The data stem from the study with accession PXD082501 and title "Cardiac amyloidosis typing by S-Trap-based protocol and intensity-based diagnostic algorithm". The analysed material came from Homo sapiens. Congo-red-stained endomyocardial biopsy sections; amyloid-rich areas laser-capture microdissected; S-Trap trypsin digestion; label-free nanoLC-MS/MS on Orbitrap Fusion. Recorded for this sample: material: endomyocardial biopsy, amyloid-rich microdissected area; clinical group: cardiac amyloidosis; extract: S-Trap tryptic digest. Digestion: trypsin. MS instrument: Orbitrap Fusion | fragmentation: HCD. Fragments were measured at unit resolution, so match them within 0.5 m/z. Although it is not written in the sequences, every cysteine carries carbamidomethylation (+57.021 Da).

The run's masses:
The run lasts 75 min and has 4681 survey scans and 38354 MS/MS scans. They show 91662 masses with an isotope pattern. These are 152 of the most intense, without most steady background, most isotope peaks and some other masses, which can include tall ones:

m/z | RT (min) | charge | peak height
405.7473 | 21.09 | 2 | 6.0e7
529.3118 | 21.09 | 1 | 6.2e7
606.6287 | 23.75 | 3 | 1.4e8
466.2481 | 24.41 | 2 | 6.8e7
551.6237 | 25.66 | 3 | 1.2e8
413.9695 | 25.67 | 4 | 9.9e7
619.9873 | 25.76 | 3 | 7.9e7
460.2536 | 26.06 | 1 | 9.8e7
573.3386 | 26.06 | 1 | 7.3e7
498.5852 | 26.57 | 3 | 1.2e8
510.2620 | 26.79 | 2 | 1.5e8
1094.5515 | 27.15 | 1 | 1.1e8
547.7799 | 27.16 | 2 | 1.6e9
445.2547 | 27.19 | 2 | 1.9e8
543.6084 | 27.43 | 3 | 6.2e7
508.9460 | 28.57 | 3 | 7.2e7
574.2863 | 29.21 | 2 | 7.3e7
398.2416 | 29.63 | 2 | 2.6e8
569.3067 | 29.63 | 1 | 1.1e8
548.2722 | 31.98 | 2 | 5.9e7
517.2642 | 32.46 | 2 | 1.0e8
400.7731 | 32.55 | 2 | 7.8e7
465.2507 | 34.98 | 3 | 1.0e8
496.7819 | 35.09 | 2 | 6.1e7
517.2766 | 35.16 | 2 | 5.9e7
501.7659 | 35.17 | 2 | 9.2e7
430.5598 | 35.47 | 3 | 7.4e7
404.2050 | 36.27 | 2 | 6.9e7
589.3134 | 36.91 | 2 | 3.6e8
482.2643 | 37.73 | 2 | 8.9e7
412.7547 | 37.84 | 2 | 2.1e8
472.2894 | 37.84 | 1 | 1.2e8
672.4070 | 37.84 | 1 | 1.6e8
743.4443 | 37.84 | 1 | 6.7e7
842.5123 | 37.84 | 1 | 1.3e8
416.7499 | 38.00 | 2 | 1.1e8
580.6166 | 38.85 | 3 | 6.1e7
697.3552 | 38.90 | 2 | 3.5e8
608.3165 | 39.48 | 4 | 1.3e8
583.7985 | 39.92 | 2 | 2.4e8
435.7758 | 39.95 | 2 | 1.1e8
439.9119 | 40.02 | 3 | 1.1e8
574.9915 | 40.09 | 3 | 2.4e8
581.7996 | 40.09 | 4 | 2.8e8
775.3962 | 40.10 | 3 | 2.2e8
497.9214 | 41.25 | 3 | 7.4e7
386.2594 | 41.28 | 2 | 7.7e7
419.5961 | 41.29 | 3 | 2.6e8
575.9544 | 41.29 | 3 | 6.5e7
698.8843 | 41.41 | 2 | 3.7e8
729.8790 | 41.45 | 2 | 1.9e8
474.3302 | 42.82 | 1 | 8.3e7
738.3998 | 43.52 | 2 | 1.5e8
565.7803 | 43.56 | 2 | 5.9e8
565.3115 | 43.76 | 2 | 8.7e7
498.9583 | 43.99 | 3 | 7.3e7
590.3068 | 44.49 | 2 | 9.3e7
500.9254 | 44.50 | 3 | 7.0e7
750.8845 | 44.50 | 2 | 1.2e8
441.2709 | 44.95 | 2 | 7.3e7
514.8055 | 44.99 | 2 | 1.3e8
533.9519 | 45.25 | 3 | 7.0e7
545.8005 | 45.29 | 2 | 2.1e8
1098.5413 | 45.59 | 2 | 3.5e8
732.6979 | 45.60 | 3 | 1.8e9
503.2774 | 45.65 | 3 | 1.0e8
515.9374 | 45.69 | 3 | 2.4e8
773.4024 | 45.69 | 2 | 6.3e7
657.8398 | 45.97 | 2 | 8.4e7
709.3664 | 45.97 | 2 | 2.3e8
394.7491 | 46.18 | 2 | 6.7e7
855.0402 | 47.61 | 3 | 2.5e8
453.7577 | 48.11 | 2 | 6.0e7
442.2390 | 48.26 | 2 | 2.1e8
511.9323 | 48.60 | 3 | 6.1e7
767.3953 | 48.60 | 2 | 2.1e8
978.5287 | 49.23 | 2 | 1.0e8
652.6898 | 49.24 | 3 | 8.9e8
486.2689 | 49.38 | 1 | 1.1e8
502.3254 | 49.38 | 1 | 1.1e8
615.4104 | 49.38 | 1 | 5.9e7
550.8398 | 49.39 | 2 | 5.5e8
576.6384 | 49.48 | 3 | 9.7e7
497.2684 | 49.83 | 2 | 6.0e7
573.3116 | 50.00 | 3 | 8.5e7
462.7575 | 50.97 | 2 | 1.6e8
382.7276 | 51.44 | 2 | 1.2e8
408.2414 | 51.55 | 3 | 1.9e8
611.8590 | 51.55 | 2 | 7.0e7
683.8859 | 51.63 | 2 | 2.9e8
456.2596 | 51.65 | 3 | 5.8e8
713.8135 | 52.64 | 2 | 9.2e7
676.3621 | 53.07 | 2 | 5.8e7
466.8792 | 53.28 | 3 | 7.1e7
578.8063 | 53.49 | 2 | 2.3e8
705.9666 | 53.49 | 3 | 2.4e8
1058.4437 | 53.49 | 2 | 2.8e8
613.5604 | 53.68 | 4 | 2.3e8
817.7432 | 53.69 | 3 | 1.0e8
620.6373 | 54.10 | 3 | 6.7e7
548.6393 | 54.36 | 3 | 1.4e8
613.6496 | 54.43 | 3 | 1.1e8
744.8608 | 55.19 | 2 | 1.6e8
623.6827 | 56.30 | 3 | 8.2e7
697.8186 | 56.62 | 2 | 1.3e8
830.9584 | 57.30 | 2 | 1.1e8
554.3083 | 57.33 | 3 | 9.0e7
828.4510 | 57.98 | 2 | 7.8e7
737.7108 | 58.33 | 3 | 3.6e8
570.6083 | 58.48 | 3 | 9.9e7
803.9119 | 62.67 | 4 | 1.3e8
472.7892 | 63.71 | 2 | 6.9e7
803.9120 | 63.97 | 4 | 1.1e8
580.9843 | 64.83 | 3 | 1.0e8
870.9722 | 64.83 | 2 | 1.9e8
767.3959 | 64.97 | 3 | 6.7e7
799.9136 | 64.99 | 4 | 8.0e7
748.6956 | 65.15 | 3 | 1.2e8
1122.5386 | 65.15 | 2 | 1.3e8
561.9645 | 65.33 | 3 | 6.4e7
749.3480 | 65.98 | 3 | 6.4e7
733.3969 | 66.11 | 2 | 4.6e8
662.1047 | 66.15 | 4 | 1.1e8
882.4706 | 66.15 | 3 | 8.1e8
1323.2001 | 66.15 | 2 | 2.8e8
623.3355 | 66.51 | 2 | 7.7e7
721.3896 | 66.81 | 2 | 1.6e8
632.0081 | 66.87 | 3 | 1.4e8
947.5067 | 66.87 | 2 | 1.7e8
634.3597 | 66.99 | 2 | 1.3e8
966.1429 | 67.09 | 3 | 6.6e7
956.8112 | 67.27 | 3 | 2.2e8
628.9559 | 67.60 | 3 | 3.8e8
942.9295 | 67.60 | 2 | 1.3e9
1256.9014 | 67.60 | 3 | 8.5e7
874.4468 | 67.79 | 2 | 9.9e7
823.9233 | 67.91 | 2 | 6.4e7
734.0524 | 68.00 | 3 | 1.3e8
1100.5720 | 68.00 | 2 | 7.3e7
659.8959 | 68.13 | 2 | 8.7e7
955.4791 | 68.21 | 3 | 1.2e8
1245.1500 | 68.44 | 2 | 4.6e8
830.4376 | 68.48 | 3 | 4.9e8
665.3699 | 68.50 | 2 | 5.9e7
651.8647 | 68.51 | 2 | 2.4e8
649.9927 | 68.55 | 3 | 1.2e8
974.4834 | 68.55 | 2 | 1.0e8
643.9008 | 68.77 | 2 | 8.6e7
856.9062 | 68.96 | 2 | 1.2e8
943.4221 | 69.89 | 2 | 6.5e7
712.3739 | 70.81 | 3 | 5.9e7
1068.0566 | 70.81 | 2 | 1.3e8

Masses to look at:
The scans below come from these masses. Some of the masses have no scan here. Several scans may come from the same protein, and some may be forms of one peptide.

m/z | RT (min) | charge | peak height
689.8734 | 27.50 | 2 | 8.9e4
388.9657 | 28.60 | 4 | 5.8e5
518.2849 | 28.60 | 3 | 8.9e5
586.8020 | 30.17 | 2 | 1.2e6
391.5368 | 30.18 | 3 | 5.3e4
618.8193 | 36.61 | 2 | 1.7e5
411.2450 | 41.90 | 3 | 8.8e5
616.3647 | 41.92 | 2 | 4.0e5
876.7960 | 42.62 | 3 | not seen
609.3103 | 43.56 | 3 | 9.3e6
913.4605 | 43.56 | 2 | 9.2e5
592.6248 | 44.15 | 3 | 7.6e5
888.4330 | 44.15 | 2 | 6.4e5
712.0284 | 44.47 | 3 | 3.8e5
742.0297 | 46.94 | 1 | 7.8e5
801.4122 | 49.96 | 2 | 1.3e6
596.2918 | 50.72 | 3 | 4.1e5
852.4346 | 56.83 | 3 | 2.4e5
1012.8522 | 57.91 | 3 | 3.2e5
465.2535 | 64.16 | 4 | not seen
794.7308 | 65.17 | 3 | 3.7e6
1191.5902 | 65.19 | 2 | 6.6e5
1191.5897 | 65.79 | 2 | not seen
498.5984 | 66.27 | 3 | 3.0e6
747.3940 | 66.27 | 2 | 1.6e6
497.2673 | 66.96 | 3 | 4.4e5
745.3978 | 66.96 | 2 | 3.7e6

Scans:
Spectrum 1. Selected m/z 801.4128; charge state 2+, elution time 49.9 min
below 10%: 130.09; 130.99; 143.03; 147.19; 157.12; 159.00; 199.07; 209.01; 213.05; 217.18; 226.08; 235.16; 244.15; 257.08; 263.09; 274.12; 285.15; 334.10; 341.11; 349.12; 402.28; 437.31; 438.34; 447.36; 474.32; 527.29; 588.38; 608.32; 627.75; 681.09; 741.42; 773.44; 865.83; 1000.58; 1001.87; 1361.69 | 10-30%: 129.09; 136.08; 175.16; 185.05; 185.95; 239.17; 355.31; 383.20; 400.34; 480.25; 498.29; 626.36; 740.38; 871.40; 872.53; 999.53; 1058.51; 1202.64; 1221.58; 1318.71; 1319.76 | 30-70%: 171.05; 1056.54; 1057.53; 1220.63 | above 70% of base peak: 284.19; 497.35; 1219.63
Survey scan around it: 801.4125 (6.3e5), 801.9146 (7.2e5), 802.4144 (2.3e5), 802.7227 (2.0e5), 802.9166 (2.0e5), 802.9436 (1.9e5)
Peak identities: 175.16 -> y1 +R; 400.34 -> y4 +PGA; 497.35 -> y5 +P; 626.36 -> y6 +E; 740.38 -> y7 +N; 871.40 -> y8 +M; 999.53 -> y9 +Q; 1056.54 -> y10 +G; 1219.63 -> y11 +Y; 1318.71 -> y12 +V; 171.05 -> b2 +VA; 284.19 -> b3 +L; 1202.64 -> b11; 157.12 -> y1-H2O; 480.25 -> y5-NH3; 608.32 -> y6-H2O; 143.03 -> a2; 355.31 -> a4; 383.20 -> y4-NH3 or b4; 136.08 -> Imm-Y; 498.29 -> y5 13C; 741.42 -> y7 13C; 872.53 -> y8 13C; 1000.58 -> y9 13C; 1057.53 -> y10 13C; 1220.63 -> y11 13C; 1319.76 -> y12 13C
Interpretation: VALVYGQMNEPPGAR, near certain

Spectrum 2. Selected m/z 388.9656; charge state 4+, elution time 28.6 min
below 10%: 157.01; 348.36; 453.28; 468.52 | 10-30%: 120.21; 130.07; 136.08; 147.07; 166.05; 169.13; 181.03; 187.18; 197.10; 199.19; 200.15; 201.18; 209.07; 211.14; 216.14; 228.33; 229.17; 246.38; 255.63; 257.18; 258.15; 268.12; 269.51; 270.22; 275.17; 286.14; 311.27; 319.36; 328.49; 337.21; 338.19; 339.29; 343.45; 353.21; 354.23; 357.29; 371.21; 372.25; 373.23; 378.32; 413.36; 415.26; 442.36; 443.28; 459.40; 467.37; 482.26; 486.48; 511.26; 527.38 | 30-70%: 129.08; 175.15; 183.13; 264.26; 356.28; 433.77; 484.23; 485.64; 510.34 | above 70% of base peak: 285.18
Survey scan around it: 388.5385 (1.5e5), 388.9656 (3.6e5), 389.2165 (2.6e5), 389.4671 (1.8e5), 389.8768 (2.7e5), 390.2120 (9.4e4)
Peak identities: 175.15 -> y1 +R; 527.38 -> y4 +PVR; 264.26 -> y4^2; 378.32 -> y6^2 +VE; 442.36 -> y7^2 +Q; 485.64 -> y8^2 +S; 285.18 -> b2 +FH; 356.28 -> b3 +A; 484.23 -> b4 +Q; 257.18 -> a2; 357.29 -> b3 13C
Interpretation: FHAQVSQVEPVRR, near certain

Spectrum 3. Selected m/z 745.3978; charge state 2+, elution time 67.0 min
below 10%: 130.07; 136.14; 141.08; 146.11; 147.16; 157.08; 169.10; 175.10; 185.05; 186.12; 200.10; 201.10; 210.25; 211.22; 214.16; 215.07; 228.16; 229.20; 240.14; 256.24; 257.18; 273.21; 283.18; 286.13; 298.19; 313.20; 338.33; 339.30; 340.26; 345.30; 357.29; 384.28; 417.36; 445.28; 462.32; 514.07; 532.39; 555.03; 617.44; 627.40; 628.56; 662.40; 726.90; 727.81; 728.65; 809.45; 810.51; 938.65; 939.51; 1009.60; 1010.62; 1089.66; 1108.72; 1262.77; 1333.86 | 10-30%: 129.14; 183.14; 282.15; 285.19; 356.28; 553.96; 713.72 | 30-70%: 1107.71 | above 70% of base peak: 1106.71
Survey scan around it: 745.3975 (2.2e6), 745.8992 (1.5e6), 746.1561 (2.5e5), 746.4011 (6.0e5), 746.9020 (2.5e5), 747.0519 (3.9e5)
Peak identities: 175.10 -> y1 +R; 462.32 -> y3 +WT; 662.40 -> y5 +SI; 809.45 -> y6 +F; 1009.60 -> y8 +AE; 1106.71 -> y9 +P; 553.96 -> y9^2; 1262.77 -> y11 +GV; 1333.86 -> y12 +A; 157.08 -> b2 +GV; 228.16 -> b3 +A; 285.19 -> b4 +G; 384.28 -> b5 +V; 445.28 -> y3-NH3; 1089.66 -> y9-NH3; 210.25 -> b3-H2O; 211.22 -> b3-NH3; 129.14 -> a2; 200.10 -> a3; 257.18 -> a4; 356.28 -> a5; 1107.71 -> y9 13C
Interpretation: GVAGVPAEFSIWTR, near certain

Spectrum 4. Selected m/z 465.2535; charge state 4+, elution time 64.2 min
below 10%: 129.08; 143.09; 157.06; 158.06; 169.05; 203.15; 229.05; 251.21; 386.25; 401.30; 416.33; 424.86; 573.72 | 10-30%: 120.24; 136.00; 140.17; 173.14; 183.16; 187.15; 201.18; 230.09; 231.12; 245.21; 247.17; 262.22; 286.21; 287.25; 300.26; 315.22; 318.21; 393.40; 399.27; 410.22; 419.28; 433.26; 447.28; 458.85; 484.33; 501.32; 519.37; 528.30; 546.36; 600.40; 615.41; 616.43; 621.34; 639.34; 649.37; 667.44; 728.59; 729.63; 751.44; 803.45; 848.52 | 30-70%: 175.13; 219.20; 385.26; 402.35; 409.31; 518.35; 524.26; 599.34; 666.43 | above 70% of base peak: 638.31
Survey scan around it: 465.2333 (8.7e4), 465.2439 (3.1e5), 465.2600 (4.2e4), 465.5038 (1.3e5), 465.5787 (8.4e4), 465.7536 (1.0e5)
Peak identities: 175.13 -> y1 +R; 666.43 -> y5; 803.45 -> y6 +H; 402.35 -> y6^2; 458.85 -> y7^2 +L; 385.26 -> b3 +RLD; 484.33 -> b4 +V; 599.34 -> b5 +D; 649.37 -> y5-NH3; 386.25 -> b3 13C; 600.40 -> b5 13C; 667.44 -> y5 13C
Interpretation: RLDVDITELHSW(+3.99)ITR, likely

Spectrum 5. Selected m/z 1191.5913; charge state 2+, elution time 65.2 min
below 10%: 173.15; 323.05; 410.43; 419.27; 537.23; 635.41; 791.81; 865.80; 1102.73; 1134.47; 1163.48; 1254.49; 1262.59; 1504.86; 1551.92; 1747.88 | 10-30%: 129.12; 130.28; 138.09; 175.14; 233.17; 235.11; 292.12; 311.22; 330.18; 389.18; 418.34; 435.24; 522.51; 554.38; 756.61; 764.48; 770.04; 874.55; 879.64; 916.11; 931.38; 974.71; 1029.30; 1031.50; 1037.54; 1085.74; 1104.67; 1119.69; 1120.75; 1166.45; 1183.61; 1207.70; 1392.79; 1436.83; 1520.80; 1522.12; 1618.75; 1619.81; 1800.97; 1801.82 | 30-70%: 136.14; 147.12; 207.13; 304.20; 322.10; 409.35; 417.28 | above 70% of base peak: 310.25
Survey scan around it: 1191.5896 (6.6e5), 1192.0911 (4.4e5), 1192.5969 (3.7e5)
Peak identities: 147.12 -> y1 +K; 310.25 -> y2 +Y; 409.35 -> y3 +V; 635.41 -> y5 +LL; 764.48 -> y6 +E; 879.64 -> y7 +N(+0.98); 1207.70 -> y10 +GRD; 1436.83 -> y12 +TQ; 1800.97 -> y15 +SYN; 974.71 -> y16^2 +F; 1031.50 -> y17^2 +L; 235.11 -> b2 +AY; 322.10 -> b3 +S; 435.24 -> b4 +L; 1618.75 -> b14; 1747.88 -> b15 +E; 874.55 -> b15^2; 129.12 -> y1-H2O; 292.12 -> y2-H2O; 304.20 -> b3-H2O; 417.28 -> b4-H2O; 207.13 -> a2; 554.38 -> a5; 136.14 -> Imm-Y; 410.43 -> y3 13C; 418.34 -> b4-H2O 13C; 1619.81 -> b14 13C; 1801.82 -> y15 13C
Interpretation: AYSLFSYNTQGRDN(+0.98)ELLVYK, very likely

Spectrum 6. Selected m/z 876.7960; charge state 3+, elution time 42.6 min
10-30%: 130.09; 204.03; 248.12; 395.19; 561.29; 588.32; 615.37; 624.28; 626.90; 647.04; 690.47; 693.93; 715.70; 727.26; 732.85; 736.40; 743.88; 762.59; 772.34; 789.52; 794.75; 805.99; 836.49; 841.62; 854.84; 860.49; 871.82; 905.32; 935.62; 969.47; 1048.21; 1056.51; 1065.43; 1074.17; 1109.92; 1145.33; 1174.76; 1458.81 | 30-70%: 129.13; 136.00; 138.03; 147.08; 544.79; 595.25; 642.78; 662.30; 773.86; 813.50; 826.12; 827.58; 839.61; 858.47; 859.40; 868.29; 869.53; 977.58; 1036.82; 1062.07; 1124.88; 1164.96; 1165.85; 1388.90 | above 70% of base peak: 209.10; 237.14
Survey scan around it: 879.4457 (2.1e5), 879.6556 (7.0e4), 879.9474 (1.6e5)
Peak identities: 147.08 -> y1 +K; 248.12 -> y2 +T; 561.29 -> y5 +TIV; 977.58 -> y9; 237.14 -> b2 +HV; 395.19 -> b4 +SA; 615.37 -> b6 +YG; 969.47 -> b10; 762.59 -> b15^2; 794.75 -> b23^3; 129.13 -> y1-H2O; 647.04 -> b13-H2O^2; 209.10 -> a2; 136.00 -> Imm-Y
Interpretation: HVSAYGPGLSHGM(+15.99)VNKPATFTIVTK, very likely

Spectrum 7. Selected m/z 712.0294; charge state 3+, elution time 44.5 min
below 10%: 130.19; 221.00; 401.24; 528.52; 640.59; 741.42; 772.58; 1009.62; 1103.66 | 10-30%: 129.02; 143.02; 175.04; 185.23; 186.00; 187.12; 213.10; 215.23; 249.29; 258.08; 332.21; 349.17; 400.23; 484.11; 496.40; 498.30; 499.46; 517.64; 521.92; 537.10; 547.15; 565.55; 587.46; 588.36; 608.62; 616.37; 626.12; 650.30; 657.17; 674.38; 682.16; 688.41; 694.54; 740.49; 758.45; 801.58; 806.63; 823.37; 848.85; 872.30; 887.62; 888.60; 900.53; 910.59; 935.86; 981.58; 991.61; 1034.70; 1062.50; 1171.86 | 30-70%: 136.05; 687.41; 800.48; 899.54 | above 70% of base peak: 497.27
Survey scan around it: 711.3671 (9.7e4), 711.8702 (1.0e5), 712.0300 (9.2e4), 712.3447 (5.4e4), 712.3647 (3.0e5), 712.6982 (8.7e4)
Against scan 1, this peptide measures about 532.26 Da heavier. Recurring here: that scan's y1, y4, y5 and y7.
Peak identities: 175.04 -> y1 +R; 400.23 -> y4 +PGA; 497.27 -> y5 +P; 249.29 -> y5^2; 740.49 -> y7 +NE; 537.10 -> y10^2 +GQM(+15.99); 616.37 -> b6; 687.41 -> b7 +A; 800.48 -> b8 +L; 899.54 -> b9 +V; 588.36 -> a6; 136.05 -> Imm-Y; 498.30 -> y5 13C; 688.41 -> b7 13C; 741.42 -> y7 13C; 801.58 -> b8 13C; 900.53 -> b9 13C
Interpretation: DATSK(+14.02)VALVYGQM(+15.99)NEPPGAR, very likely

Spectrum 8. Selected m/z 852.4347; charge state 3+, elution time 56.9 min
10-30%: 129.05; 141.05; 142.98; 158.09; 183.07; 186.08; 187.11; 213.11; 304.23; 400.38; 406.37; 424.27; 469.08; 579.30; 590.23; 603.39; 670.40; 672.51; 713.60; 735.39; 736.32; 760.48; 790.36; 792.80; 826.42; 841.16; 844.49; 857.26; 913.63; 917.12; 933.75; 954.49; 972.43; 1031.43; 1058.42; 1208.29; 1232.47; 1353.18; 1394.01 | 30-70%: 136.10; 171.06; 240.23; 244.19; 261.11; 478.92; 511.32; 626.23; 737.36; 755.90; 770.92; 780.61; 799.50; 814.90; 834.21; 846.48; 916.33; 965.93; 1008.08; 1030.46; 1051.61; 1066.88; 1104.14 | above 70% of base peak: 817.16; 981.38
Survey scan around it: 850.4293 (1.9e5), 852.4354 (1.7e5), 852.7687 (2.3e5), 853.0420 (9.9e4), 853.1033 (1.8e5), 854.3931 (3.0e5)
Peak identities: 261.11 -> y3 +GGK; 424.27 -> y4 +Y; 511.32 -> y5 +S; 626.23 -> y6 +D; 817.16 -> y15^2; 916.33 -> y17^2 +AQ; 981.38 -> y18^2 +E; 1030.46 -> y19^2 +V; 1104.14 -> y20^2 +F; 186.08 -> b2 +QG; 965.93 -> b17^2; 1066.88 -> b19^2 +DS; 129.05 -> y1-H2O; 735.39 -> b13-H2O^2; 158.09 -> a2; 736.32 -> y7-H2O or y20^3; 846.48 -> parent-H2O^3; 136.10 -> Imm-Y
Interpretation: QGYFVEAQPK(+14.02)IVLGQEQDSYGGK, likely; else QGYFVEAQPKIVLGQE(+14.02)QDSYGGK, long shot

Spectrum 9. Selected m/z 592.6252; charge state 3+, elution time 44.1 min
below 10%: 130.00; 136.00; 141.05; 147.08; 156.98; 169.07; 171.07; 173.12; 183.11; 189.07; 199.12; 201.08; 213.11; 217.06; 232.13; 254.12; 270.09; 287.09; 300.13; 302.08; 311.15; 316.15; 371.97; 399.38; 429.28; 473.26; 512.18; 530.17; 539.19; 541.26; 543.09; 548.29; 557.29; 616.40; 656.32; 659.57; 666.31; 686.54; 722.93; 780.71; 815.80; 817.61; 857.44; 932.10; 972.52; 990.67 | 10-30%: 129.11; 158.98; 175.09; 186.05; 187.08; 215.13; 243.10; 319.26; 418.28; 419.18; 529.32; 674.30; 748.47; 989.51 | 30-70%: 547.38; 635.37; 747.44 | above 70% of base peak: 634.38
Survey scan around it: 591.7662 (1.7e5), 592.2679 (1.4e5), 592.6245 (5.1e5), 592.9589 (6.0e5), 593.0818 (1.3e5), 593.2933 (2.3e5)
Peak identities: 175.09 -> y1 +R; 232.13 -> y2 +G; 319.26 -> y3 +S; 418.28 -> y4 +V; 547.38 -> y5 +E; 634.38 -> y6 +S; 747.44 -> y7 +L; 989.51 -> y10 +GGQ; 158.98 -> b2 +AS; 473.26 -> b5 +EGQ; 674.30 -> b8 +GSG; 215.13 -> y2-NH3; 529.32 -> y5-H2O; 616.40 -> y6-H2O; 857.44 -> y8-H2O; 972.52 -> y10-NH3; 141.05 -> b2-H2O; 270.09 -> b3-H2O; 512.18 -> b6-H2O; 656.32 -> b8-H2O; 419.18 -> y4 13C; 548.29 -> y5 13C; 635.37 -> y6 13C; 748.47 -> y7 13C
Interpretation: ASEGQGSGLGGQLSEVSGR, near certain

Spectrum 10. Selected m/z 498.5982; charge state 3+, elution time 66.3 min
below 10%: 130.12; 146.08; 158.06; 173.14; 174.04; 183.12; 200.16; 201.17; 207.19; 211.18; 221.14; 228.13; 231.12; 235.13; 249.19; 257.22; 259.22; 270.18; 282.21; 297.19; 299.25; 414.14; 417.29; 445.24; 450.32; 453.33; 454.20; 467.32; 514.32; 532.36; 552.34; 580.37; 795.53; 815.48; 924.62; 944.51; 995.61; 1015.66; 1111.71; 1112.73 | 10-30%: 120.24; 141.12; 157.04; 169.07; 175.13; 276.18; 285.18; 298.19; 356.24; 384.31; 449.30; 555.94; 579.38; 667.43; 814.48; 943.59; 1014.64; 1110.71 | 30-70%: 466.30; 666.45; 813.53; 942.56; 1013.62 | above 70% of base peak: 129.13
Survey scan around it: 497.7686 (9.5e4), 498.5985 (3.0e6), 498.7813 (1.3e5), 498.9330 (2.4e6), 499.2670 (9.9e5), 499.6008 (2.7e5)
Against scan 3, this peptide measures about 3.99 Da heavier. Recurring here: scan 3's b3, b4, b5 and y1. Shifted by that mass: that scan's y3 to 466.30, y5 to 666.45, y6 to 813.53, y8 to 1013.62, y9 to 1110.71.
Peak identities: 175.13 -> y1 +R; 276.18 -> y2 +T; 466.30 -> y3 +W(+3.99); 579.38 -> y4 +I; 666.45 -> y5 +S; 813.53 -> y6 +F; 942.56 -> y7 +E; 1013.62 -> y8 +A; 1110.71 -> y9 +P; 555.94 -> y9^2; 228.13 -> b3 +GVA; 285.18 -> b4 +G; 384.31 -> b5 +V; 552.34 -> b7 +PA; 259.22 -> y2-NH3; 795.53 -> y6-H2O; 995.61 -> y8-H2O; 129.13 -> a2; 200.16 -> a3; 257.22 -> a4; 356.24 -> a5; 453.33 -> a6; 157.04 -> b2 or y1-H2O; 449.30 -> y3-NH3 or b10-H2O^2; 120.24 -> Imm-F; 467.32 -> y3 13C; 580.37 -> y4 13C; 667.43 -> y5 13C; 814.48 -> y6 13C; 943.59 -> y7 13C; 1014.64 -> y8 13C; 1111.71 -> y9 13C
Interpretation: GVAGVPAEFSIW(+3.99)TR, very likely

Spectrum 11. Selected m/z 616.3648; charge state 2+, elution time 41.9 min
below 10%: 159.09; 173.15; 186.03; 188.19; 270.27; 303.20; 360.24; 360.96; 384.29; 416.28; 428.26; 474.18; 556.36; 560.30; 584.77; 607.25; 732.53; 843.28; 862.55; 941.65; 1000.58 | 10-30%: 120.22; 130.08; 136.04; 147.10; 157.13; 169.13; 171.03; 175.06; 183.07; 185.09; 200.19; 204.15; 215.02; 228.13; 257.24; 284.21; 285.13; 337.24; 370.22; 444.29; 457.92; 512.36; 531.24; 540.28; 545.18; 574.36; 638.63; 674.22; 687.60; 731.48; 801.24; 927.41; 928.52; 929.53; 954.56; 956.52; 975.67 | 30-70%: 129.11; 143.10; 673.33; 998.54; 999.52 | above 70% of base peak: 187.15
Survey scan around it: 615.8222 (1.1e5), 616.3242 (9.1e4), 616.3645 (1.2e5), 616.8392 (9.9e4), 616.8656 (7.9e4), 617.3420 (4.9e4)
Peak identities: 147.10 -> y1 +K; 204.15 -> y2 +G; 303.20 -> y3 +V; 360.24 -> y4 +G; 545.18 -> y7 +GGA; 862.55 -> y10 +GLF; 975.67 -> y11 +I; 257.24 -> b3 +GGK(+14.02); 370.22 -> b4 +I; 540.28 -> b6 +GL; 929.53 -> b11; 129.11 -> y1-H2O; 187.15 -> y2-NH3; 512.36 -> a6; 607.25 -> parent-H2O^2; 120.22 -> Imm-F
Interpretation: GGK(+14.02)IGLFGGAGVGK, very likely

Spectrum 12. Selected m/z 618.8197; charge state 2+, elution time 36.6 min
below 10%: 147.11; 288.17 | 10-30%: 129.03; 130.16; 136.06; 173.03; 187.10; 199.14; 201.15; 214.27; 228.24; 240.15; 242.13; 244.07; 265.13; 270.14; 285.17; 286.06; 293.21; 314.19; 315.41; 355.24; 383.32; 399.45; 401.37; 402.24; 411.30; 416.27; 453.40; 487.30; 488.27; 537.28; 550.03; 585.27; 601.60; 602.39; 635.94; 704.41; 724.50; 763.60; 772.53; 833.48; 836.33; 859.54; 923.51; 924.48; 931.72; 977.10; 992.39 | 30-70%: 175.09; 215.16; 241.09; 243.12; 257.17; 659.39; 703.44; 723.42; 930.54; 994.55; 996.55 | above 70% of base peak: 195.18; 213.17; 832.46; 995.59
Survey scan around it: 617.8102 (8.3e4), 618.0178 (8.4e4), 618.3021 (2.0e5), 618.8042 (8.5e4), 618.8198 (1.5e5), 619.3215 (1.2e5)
Peak identities: 175.09 -> y1 +R; 537.28 -> y4 +QM(+15.99)S; 723.42 -> y6 +SV; 836.33 -> y7 +L; 923.51 -> y8 +S; 994.55 -> y9 +A; 243.12 -> b2 +IE; 314.19 -> b3 +A; 215.16 -> a2; 724.50 -> y6 13C; 924.48 -> y8 13C
Interpretation: IEASLSVQM(+15.99)SR, near certain

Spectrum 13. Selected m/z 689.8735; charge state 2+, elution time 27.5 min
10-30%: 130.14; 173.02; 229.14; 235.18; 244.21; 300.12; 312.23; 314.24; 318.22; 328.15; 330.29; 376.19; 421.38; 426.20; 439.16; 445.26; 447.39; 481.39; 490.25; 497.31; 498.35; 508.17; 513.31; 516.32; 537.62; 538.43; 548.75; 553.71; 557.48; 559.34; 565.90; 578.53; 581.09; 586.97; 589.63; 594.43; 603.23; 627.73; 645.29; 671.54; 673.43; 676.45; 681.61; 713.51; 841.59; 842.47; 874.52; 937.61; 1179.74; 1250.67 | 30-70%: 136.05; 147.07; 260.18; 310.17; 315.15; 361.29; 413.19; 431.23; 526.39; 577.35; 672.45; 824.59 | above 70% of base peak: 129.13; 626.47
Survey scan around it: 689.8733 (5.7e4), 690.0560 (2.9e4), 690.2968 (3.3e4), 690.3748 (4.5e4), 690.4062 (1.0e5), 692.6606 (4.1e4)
Peak identities: 147.07 -> y1 +K; 310.17 -> y2 +Y; 439.16 -> y3 +E; 824.59 -> y7; 413.19 -> y7^2; 937.61 -> y8 +L; 1179.74 -> y10 +NQ; 1250.67 -> y11 +A; 314.24 -> b3 +KAN; 626.47 -> b6 +QLA; 713.51 -> b7 +S; 841.59 -> b8 +Q; 129.13 -> y1-H2O; 421.38 -> b8^2 or y3-H2O; 538.43 -> y4 or b5-NH3; 136.05 -> Imm-Y
Interpretation: KANQLASQVEYK, near certain

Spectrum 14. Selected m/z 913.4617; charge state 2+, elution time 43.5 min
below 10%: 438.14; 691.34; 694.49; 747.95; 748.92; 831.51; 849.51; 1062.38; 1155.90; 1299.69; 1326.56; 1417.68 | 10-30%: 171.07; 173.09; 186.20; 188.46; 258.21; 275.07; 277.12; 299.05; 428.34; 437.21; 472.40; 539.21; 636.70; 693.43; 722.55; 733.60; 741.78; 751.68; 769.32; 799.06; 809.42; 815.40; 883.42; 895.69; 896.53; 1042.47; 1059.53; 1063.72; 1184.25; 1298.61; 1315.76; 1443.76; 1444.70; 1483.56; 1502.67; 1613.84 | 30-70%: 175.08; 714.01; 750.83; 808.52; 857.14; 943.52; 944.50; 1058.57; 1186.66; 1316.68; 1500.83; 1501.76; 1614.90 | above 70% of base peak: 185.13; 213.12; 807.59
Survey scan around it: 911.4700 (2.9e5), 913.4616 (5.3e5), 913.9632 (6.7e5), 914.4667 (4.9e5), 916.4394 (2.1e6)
Peak identities: 175.08 -> y1 +R; 437.21 -> y3 +FD; 693.43 -> y6 +GGK(+14.02); 943.52 -> y8 +SY; 472.40 -> y8^2; 1058.57 -> y9 +D; 1186.66 -> y10 +Q; 1315.76 -> y11 +E; 1443.76 -> y12 +Q; 722.55 -> y12^2; 1500.83 -> y13 +G; 750.83 -> y13^2; 1613.84 -> y14 +L; 807.59 -> y14^2; 857.14 -> y15^2 +V; 213.12 -> b2 +IV; 883.42 -> b8; 1298.61 -> y11-NH3; 185.13 -> a2; 438.14 -> y3 13C; 694.49 -> y6 13C; 1059.53 -> y9 13C; 1299.69 -> y11-NH3 13C; 1501.76 -> y13 13C
Interpretation: IVLGQEQDSYGGK(+14.02)FDR, very likely

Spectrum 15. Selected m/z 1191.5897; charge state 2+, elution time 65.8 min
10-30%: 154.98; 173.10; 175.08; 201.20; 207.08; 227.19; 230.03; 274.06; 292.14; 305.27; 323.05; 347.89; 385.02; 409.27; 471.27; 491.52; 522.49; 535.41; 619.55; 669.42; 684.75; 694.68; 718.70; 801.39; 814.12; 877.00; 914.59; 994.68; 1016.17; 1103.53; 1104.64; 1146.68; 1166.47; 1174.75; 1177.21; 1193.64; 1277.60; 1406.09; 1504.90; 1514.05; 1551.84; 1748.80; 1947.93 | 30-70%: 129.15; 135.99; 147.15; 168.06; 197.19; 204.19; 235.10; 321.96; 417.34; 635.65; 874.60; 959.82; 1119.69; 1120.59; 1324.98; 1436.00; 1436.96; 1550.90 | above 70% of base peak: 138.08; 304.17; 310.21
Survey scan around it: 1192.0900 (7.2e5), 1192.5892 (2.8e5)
The same precursor as scan 5. A modification may sit on another residue here, which would move the fragments between the two sites. The peaks in common include scan 5's b2, b3, b15^2, y1, y2, y3 and y5.
Peak identities: 147.15 -> y1 +K; 310.21 -> y2 +Y; 409.27 -> y3 +V; 522.49 -> y4 +L; 635.65 -> y5 +L; 1436.00 -> y12; 718.70 -> y12^2; 1550.90 -> y13 +N(+0.98); 1947.93 -> y16 +FSY; 235.10 -> b2 +AY; 321.96 -> b3 +S; 669.42 -> b6 +LFS; 1504.90 -> b13; 874.60 -> b15^2 +NE; 129.15 -> y1-H2O; 292.14 -> y2-H2O; 304.17 -> b3-H2O; 417.34 -> b4-H2O; 207.08 -> a2; 135.99 -> Imm-Y; 1436.96 -> y12 13C; 1551.84 -> y13 13C
Interpretation: AYSLFSYN(+0.98)TQGRDNELLVYK, likely; else AYSLFSYNTQGRDN(+0.98)ELLVYK, long shot; else AYSLFSYNTQ(+0.98)GRDNELLVYK, long shot

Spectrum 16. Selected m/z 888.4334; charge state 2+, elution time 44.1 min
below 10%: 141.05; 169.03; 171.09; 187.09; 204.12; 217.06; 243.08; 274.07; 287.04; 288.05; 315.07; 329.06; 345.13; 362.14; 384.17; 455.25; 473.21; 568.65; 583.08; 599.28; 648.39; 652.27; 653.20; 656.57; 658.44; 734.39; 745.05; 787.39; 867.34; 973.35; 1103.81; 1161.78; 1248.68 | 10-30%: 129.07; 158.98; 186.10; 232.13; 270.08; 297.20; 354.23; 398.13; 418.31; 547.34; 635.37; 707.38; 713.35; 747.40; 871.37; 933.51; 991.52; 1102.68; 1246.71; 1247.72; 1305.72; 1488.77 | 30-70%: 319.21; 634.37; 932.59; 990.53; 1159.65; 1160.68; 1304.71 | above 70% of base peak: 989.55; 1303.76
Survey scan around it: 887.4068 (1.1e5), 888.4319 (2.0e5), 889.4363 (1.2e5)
Same neutral mass as scan 9, in a different charge state and at about the same time. The peaks in common include that scan's b5, y2, y3, y4, y5, y6, y7 and y10.
Peak identities: 232.13 -> y2 +GR; 319.21 -> y3 +S; 418.31 -> y4 +V; 547.34 -> y5 +E; 634.37 -> y6 +S; 747.40 -> y7 +L; 932.59 -> y9 +GQ; 989.55 -> y10 +G; 1102.68 -> y11 +L; 1159.65 -> y12 +G; 1246.71 -> y13 +S; 1303.76 -> y14 +G; 652.27 -> y14^2; 1488.77 -> y16 +GQ; 745.05 -> y16^2; 158.98 -> b2 +AS; 288.05 -> b3 +E; 345.13 -> b4 +G; 473.21 -> b5 +Q; 787.39 -> b9; 707.38 -> y15-H2O^2; 141.05 -> b2-H2O; 270.08 -> b3-H2O; 455.25 -> b5-H2O; 599.28 -> b7-H2O; 635.37 -> y6 13C; 933.51 -> y9 13C; 990.53 -> y10 13C; 1103.81 -> y11 13C; 1304.71 -> y14 13C
Interpretation: ASEGQGSGLGGQLSEVSGR, near certain

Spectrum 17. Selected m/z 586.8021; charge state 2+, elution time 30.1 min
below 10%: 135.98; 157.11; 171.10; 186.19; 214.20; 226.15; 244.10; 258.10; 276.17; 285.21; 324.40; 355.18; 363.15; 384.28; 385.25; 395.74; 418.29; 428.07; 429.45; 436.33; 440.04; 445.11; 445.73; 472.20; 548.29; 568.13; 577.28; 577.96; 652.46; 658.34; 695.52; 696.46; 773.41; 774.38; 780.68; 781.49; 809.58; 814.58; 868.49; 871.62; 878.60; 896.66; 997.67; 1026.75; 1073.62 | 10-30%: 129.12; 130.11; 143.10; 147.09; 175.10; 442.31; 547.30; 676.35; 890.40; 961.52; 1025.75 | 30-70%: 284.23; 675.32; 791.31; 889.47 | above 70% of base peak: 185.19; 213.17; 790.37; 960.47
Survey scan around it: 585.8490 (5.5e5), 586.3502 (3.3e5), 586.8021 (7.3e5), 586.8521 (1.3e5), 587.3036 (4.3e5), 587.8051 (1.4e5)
Peak identities: 147.09 -> y1 +K; 418.29 -> y4 +SPS; 790.37 -> y7 +ERS; 395.74 -> y7^2; 889.47 -> y8 +V; 284.23 -> b3 +EPG; 129.12 -> y1-H2O; 773.41 -> y7-NH3; 355.18 -> a4; 577.96 -> parent-H2O^2; 791.31 -> y7 13C; 890.40 -> y8 13C
Interpretation: EPGVERSSPSK, very likely

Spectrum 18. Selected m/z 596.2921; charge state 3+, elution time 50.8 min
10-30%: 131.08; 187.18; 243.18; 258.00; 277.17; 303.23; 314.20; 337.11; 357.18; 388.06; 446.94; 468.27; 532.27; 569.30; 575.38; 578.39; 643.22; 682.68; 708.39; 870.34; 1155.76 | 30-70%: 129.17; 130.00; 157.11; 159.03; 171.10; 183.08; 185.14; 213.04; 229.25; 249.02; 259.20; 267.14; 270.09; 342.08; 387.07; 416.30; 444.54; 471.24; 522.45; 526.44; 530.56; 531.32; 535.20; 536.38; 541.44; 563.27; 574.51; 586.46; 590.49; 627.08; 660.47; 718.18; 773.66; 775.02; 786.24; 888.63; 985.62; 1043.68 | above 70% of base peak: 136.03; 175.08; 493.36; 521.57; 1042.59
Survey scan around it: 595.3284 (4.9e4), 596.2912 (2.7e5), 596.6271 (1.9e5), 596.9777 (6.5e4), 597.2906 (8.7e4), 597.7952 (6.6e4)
Peak identities: 175.08 -> y1 +R; 303.23 -> y2 +K; 416.30 -> y3 +L; 531.32 -> y4 +D; 660.47 -> y5 +E; 773.66 -> y6 +L; 888.63 -> y7 +D; 985.62 -> y8 +P; 493.36 -> y8^2; 1042.59 -> y9 +G; 1155.76 -> y10 +L; 578.39 -> y10^2; 627.08 -> y11^2 +P; 277.17 -> b2 +M(+15.99)E; 535.20 -> b4 +EE; 157.11 -> y1-H2O; 569.30 -> y10-H2O^2; 682.68 -> y12-H2O^2; 249.02 -> a2; 590.49 -> parent-H2O^3; 532.27 -> y4 13C; 1043.68 -> y9 13C
Interpretation: M(+15.99)EEEPLGPDLEDLKR, near certain

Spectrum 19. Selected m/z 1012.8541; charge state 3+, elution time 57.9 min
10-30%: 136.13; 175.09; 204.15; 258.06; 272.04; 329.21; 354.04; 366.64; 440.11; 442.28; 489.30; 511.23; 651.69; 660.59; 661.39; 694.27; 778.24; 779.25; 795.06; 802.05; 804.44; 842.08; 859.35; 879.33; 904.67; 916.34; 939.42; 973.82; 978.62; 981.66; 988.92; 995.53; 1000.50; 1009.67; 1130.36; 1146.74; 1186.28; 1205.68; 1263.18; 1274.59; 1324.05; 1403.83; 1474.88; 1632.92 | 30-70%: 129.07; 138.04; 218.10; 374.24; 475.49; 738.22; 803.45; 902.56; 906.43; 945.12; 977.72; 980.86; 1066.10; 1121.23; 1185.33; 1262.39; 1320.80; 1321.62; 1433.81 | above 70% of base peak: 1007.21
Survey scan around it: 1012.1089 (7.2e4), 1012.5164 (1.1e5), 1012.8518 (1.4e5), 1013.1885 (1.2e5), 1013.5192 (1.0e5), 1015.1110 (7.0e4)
Peak identities: 1146.74 -> y10; 738.22 -> y13^2 +AEE; 859.35 -> y15^2 +LQ; 1066.10 -> y19^2; 1130.36 -> y20^2 +Q; 1262.39 -> y22^2 +HQ; 442.28 -> b4; 906.43 -> b8; 977.72 -> b9 +A; 489.30 -> b9^2; 1205.68 -> b11 +LD; 1320.80 -> b12 +D; 1433.81 -> b13 +L; 1632.92 -> b15 +QA; 1274.59 -> b23^2; 129.07 -> y1-H2O; 1007.21 -> parent-H2O^3; 978.62 -> b9 13C
Interpretation: ALQEAHQQALDDLQAEEDKVNSLNKTK, near certain

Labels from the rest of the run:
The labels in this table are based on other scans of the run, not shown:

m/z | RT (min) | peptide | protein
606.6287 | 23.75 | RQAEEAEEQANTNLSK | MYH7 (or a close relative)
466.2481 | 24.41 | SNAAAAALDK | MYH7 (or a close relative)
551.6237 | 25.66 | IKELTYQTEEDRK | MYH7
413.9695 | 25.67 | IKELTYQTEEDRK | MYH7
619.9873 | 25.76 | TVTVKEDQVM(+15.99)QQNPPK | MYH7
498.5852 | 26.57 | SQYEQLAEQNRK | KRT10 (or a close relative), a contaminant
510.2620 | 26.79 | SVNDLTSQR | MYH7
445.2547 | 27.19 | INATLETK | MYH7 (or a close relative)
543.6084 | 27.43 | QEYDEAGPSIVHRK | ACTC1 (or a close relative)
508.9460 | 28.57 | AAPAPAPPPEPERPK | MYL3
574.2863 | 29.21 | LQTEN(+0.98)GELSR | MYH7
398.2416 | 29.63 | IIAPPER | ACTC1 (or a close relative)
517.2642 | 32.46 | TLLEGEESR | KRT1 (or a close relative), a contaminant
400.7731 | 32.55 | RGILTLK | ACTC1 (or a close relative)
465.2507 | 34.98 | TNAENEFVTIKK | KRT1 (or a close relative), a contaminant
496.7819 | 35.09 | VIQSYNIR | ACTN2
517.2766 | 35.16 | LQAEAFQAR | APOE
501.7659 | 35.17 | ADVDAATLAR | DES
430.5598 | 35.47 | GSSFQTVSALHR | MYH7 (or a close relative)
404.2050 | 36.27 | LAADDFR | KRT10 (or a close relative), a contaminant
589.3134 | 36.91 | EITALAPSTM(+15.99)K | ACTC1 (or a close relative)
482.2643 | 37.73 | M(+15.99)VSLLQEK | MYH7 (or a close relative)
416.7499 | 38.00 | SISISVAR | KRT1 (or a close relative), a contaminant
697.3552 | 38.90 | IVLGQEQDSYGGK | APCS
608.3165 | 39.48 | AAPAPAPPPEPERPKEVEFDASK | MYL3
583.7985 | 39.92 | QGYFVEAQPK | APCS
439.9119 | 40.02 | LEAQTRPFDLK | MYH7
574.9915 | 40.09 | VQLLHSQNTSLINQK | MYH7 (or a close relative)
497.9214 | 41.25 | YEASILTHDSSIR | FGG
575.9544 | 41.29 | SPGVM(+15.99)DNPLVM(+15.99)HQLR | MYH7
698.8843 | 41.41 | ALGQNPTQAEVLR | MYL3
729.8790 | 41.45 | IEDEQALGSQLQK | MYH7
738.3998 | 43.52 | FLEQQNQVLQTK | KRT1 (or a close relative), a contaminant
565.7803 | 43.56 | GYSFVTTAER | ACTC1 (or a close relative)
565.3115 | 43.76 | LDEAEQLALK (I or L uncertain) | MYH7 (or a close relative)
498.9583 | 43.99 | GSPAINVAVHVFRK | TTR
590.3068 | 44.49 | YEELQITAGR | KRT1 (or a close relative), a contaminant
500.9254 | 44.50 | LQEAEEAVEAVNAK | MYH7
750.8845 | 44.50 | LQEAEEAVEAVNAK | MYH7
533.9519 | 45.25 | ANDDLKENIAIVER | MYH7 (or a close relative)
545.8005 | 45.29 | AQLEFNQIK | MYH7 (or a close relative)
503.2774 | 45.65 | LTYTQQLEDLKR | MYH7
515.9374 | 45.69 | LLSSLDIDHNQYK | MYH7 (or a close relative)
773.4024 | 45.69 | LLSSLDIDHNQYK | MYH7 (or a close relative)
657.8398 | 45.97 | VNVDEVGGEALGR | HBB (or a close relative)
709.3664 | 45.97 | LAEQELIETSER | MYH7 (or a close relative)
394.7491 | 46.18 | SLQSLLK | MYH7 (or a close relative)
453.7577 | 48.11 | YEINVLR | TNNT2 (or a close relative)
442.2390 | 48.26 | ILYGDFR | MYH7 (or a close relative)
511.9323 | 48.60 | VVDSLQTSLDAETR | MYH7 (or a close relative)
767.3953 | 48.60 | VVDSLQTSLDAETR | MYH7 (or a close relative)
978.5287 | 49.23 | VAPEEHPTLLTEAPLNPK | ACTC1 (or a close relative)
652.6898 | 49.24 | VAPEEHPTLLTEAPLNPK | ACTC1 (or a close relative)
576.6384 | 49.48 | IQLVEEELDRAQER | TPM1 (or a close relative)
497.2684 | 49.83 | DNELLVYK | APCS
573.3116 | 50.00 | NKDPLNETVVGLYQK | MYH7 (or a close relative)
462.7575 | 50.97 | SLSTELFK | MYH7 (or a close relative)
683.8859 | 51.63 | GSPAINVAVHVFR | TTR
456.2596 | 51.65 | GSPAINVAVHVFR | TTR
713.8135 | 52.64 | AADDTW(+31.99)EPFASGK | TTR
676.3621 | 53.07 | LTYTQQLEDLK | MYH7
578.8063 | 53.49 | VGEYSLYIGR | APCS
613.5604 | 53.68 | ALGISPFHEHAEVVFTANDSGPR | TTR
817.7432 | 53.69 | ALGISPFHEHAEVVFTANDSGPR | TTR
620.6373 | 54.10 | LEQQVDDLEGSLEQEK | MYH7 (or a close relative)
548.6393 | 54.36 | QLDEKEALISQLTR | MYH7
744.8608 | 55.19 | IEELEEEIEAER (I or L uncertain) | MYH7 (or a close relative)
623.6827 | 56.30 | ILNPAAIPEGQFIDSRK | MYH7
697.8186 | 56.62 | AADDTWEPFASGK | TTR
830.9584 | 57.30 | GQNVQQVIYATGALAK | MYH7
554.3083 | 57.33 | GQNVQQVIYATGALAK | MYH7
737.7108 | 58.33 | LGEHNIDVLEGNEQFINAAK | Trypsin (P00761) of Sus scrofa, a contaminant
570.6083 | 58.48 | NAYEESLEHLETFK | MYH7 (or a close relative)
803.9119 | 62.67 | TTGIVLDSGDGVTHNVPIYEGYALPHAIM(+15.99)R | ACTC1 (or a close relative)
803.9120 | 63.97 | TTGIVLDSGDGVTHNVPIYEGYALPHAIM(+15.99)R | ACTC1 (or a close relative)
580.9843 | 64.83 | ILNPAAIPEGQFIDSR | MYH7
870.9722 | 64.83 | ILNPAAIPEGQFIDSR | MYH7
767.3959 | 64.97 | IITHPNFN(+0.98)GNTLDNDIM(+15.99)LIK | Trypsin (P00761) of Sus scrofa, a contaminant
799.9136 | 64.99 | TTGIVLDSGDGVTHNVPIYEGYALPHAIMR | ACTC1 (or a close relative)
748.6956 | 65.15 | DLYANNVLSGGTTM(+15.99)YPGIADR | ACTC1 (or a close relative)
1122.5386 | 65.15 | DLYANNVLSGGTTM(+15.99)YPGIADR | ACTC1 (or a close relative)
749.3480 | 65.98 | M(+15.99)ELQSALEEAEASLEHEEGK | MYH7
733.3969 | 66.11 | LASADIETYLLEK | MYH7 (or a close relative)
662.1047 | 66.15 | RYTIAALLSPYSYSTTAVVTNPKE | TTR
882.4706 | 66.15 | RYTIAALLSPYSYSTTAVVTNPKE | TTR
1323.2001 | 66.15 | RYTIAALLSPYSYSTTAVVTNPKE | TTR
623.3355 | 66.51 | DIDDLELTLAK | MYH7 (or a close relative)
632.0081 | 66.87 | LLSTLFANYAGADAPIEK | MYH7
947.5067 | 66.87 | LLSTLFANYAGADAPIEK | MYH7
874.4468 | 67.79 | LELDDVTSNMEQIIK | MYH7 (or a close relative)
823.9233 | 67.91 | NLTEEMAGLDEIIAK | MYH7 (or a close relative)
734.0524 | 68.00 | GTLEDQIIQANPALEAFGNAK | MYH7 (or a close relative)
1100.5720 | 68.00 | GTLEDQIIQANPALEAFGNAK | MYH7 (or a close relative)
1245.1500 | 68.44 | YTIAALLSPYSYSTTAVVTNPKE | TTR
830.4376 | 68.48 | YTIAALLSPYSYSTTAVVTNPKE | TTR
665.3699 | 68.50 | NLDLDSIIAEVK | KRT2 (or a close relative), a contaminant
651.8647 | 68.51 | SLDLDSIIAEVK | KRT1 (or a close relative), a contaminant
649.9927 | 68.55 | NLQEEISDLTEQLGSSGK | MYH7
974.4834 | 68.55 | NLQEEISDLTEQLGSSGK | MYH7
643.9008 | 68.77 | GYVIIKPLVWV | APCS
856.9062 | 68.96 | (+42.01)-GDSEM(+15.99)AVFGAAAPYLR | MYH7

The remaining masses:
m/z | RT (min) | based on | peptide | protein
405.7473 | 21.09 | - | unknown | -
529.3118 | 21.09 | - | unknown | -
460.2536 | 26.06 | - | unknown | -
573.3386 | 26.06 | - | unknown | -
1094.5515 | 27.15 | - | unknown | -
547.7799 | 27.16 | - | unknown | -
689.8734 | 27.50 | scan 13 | KANQLASQVEYK | NRAP
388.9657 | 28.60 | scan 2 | FHAQVSQVEPVRR | HHATL
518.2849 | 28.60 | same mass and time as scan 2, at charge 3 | FHAQVSQVEPVRR | HHATL
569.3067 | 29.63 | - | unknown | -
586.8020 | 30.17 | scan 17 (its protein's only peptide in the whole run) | EPGVERSSPSK | BRCA1 (rests on one peptide)
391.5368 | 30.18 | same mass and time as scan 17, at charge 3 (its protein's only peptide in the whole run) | EPGVERSSPSK | BRCA1 (rests on one peptide)
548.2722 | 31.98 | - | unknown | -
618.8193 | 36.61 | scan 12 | IEASLSVQM(+15.99)SR | HHATL
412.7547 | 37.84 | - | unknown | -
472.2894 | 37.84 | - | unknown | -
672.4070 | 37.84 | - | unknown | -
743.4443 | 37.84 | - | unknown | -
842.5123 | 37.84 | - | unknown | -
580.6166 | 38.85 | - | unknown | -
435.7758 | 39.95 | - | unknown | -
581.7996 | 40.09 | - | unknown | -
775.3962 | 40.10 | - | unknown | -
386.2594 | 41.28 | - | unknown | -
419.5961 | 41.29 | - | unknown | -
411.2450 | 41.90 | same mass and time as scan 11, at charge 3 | GGK(+14.02)IGLFGGAGVGK | ATP5F1B
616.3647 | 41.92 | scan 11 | GGK(+14.02)IGLFGGAGVGK | ATP5F1B
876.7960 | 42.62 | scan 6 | HVSAYGPGLSHGM(+15.99)VNKPATFTIVTK | FLNC
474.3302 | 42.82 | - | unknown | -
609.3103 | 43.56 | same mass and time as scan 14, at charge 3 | IVLGQEQDSYGGK(+14.02)FDR | APCS
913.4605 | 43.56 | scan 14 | IVLGQEQDSYGGK(+14.02)FDR | APCS
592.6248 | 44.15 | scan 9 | ASEGQGSGLGGQLSEVSGR | SYNPO2L
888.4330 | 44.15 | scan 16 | ASEGQGSGLGGQLSEVSGR | SYNPO2L
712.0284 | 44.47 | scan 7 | DATSK(+14.02)VALVYGQM(+15.99)NEPPGAR | ATP5F1B
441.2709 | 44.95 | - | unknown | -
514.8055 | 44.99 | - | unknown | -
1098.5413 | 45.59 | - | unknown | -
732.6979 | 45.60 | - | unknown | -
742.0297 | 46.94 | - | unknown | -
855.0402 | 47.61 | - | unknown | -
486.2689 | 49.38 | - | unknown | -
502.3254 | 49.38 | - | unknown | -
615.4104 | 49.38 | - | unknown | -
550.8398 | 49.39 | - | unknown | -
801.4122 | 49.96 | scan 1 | VALVYGQMNEPPGAR | ATP5F1B
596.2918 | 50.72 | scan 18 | M(+15.99)EEEPLGPDLEDLKR | DMD
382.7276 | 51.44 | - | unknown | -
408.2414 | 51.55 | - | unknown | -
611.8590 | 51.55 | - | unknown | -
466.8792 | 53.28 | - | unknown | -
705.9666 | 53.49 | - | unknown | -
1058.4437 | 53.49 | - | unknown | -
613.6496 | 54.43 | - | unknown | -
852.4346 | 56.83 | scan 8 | QGYFVEAQPK(+14.02)IVLGQEQDSYGGK (uncertain) | APCS, if the peptide is right
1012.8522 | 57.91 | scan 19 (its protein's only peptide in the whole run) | ALQEAHQQALDDLQAEEDKVNSLNKTK | MYH3 (rests on one peptide)
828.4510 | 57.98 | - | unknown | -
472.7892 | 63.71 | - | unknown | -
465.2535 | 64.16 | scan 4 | RLDVDITELHSW(+3.99)ITR (uncertain) | DMD, if the peptide is right
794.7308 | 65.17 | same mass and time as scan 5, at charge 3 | AYSLFSYNTQGRDN(+0.98)ELLVYK | APCS
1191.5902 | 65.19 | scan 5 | AYSLFSYNTQGRDN(+0.98)ELLVYK | APCS
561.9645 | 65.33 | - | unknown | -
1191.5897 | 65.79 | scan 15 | AYSLFSYN(+0.98)TQGRDNELLVYK (site uncertain) | APCS
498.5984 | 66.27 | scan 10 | GVAGVPAEFSIW(+3.99)TR | FLNC
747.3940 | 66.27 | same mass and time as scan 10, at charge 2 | GVAGVPAEFSIW(+3.99)TR | FLNC
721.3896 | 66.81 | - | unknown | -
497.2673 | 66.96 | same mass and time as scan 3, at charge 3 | GVAGVPAEFSIWTR | FLNC
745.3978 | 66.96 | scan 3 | GVAGVPAEFSIWTR | FLNC
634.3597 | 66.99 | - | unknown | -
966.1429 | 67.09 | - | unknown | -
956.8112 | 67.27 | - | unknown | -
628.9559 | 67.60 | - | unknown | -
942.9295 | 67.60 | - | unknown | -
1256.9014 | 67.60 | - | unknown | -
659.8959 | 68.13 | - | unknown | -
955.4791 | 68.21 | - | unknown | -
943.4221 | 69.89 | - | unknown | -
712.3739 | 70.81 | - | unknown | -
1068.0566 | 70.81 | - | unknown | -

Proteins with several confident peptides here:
- Scans 1, 7 and 11: 3 peptides of ATP synthase F(1) complex subunit beta, mitochondrial (ATP5F1B, P06576). These scans cover residues 199-212 and 260-279 of its 529 residues.
- Scans 2 and 12: 2 peptides of Protein-cysteine N-palmitoyltransferase HHAT-like protein (HHATL, Q9HCP6). These scans cover residues 228-240 and 415-425 of its 504 residues.
- Scans 3, 6 and 10: 2 peptides of Filamin-C (FLNC, Q14315). These scans cover residues 1861-1885 and 2327-2340 of its 2725 residues.
- Scans 5, 14 and 15: 2 peptides of Serum amyloid P-component (APCS, P02743). These scans cover residues 65-84 and 150-165 of its 223 residues. Scan 8 may belong here too.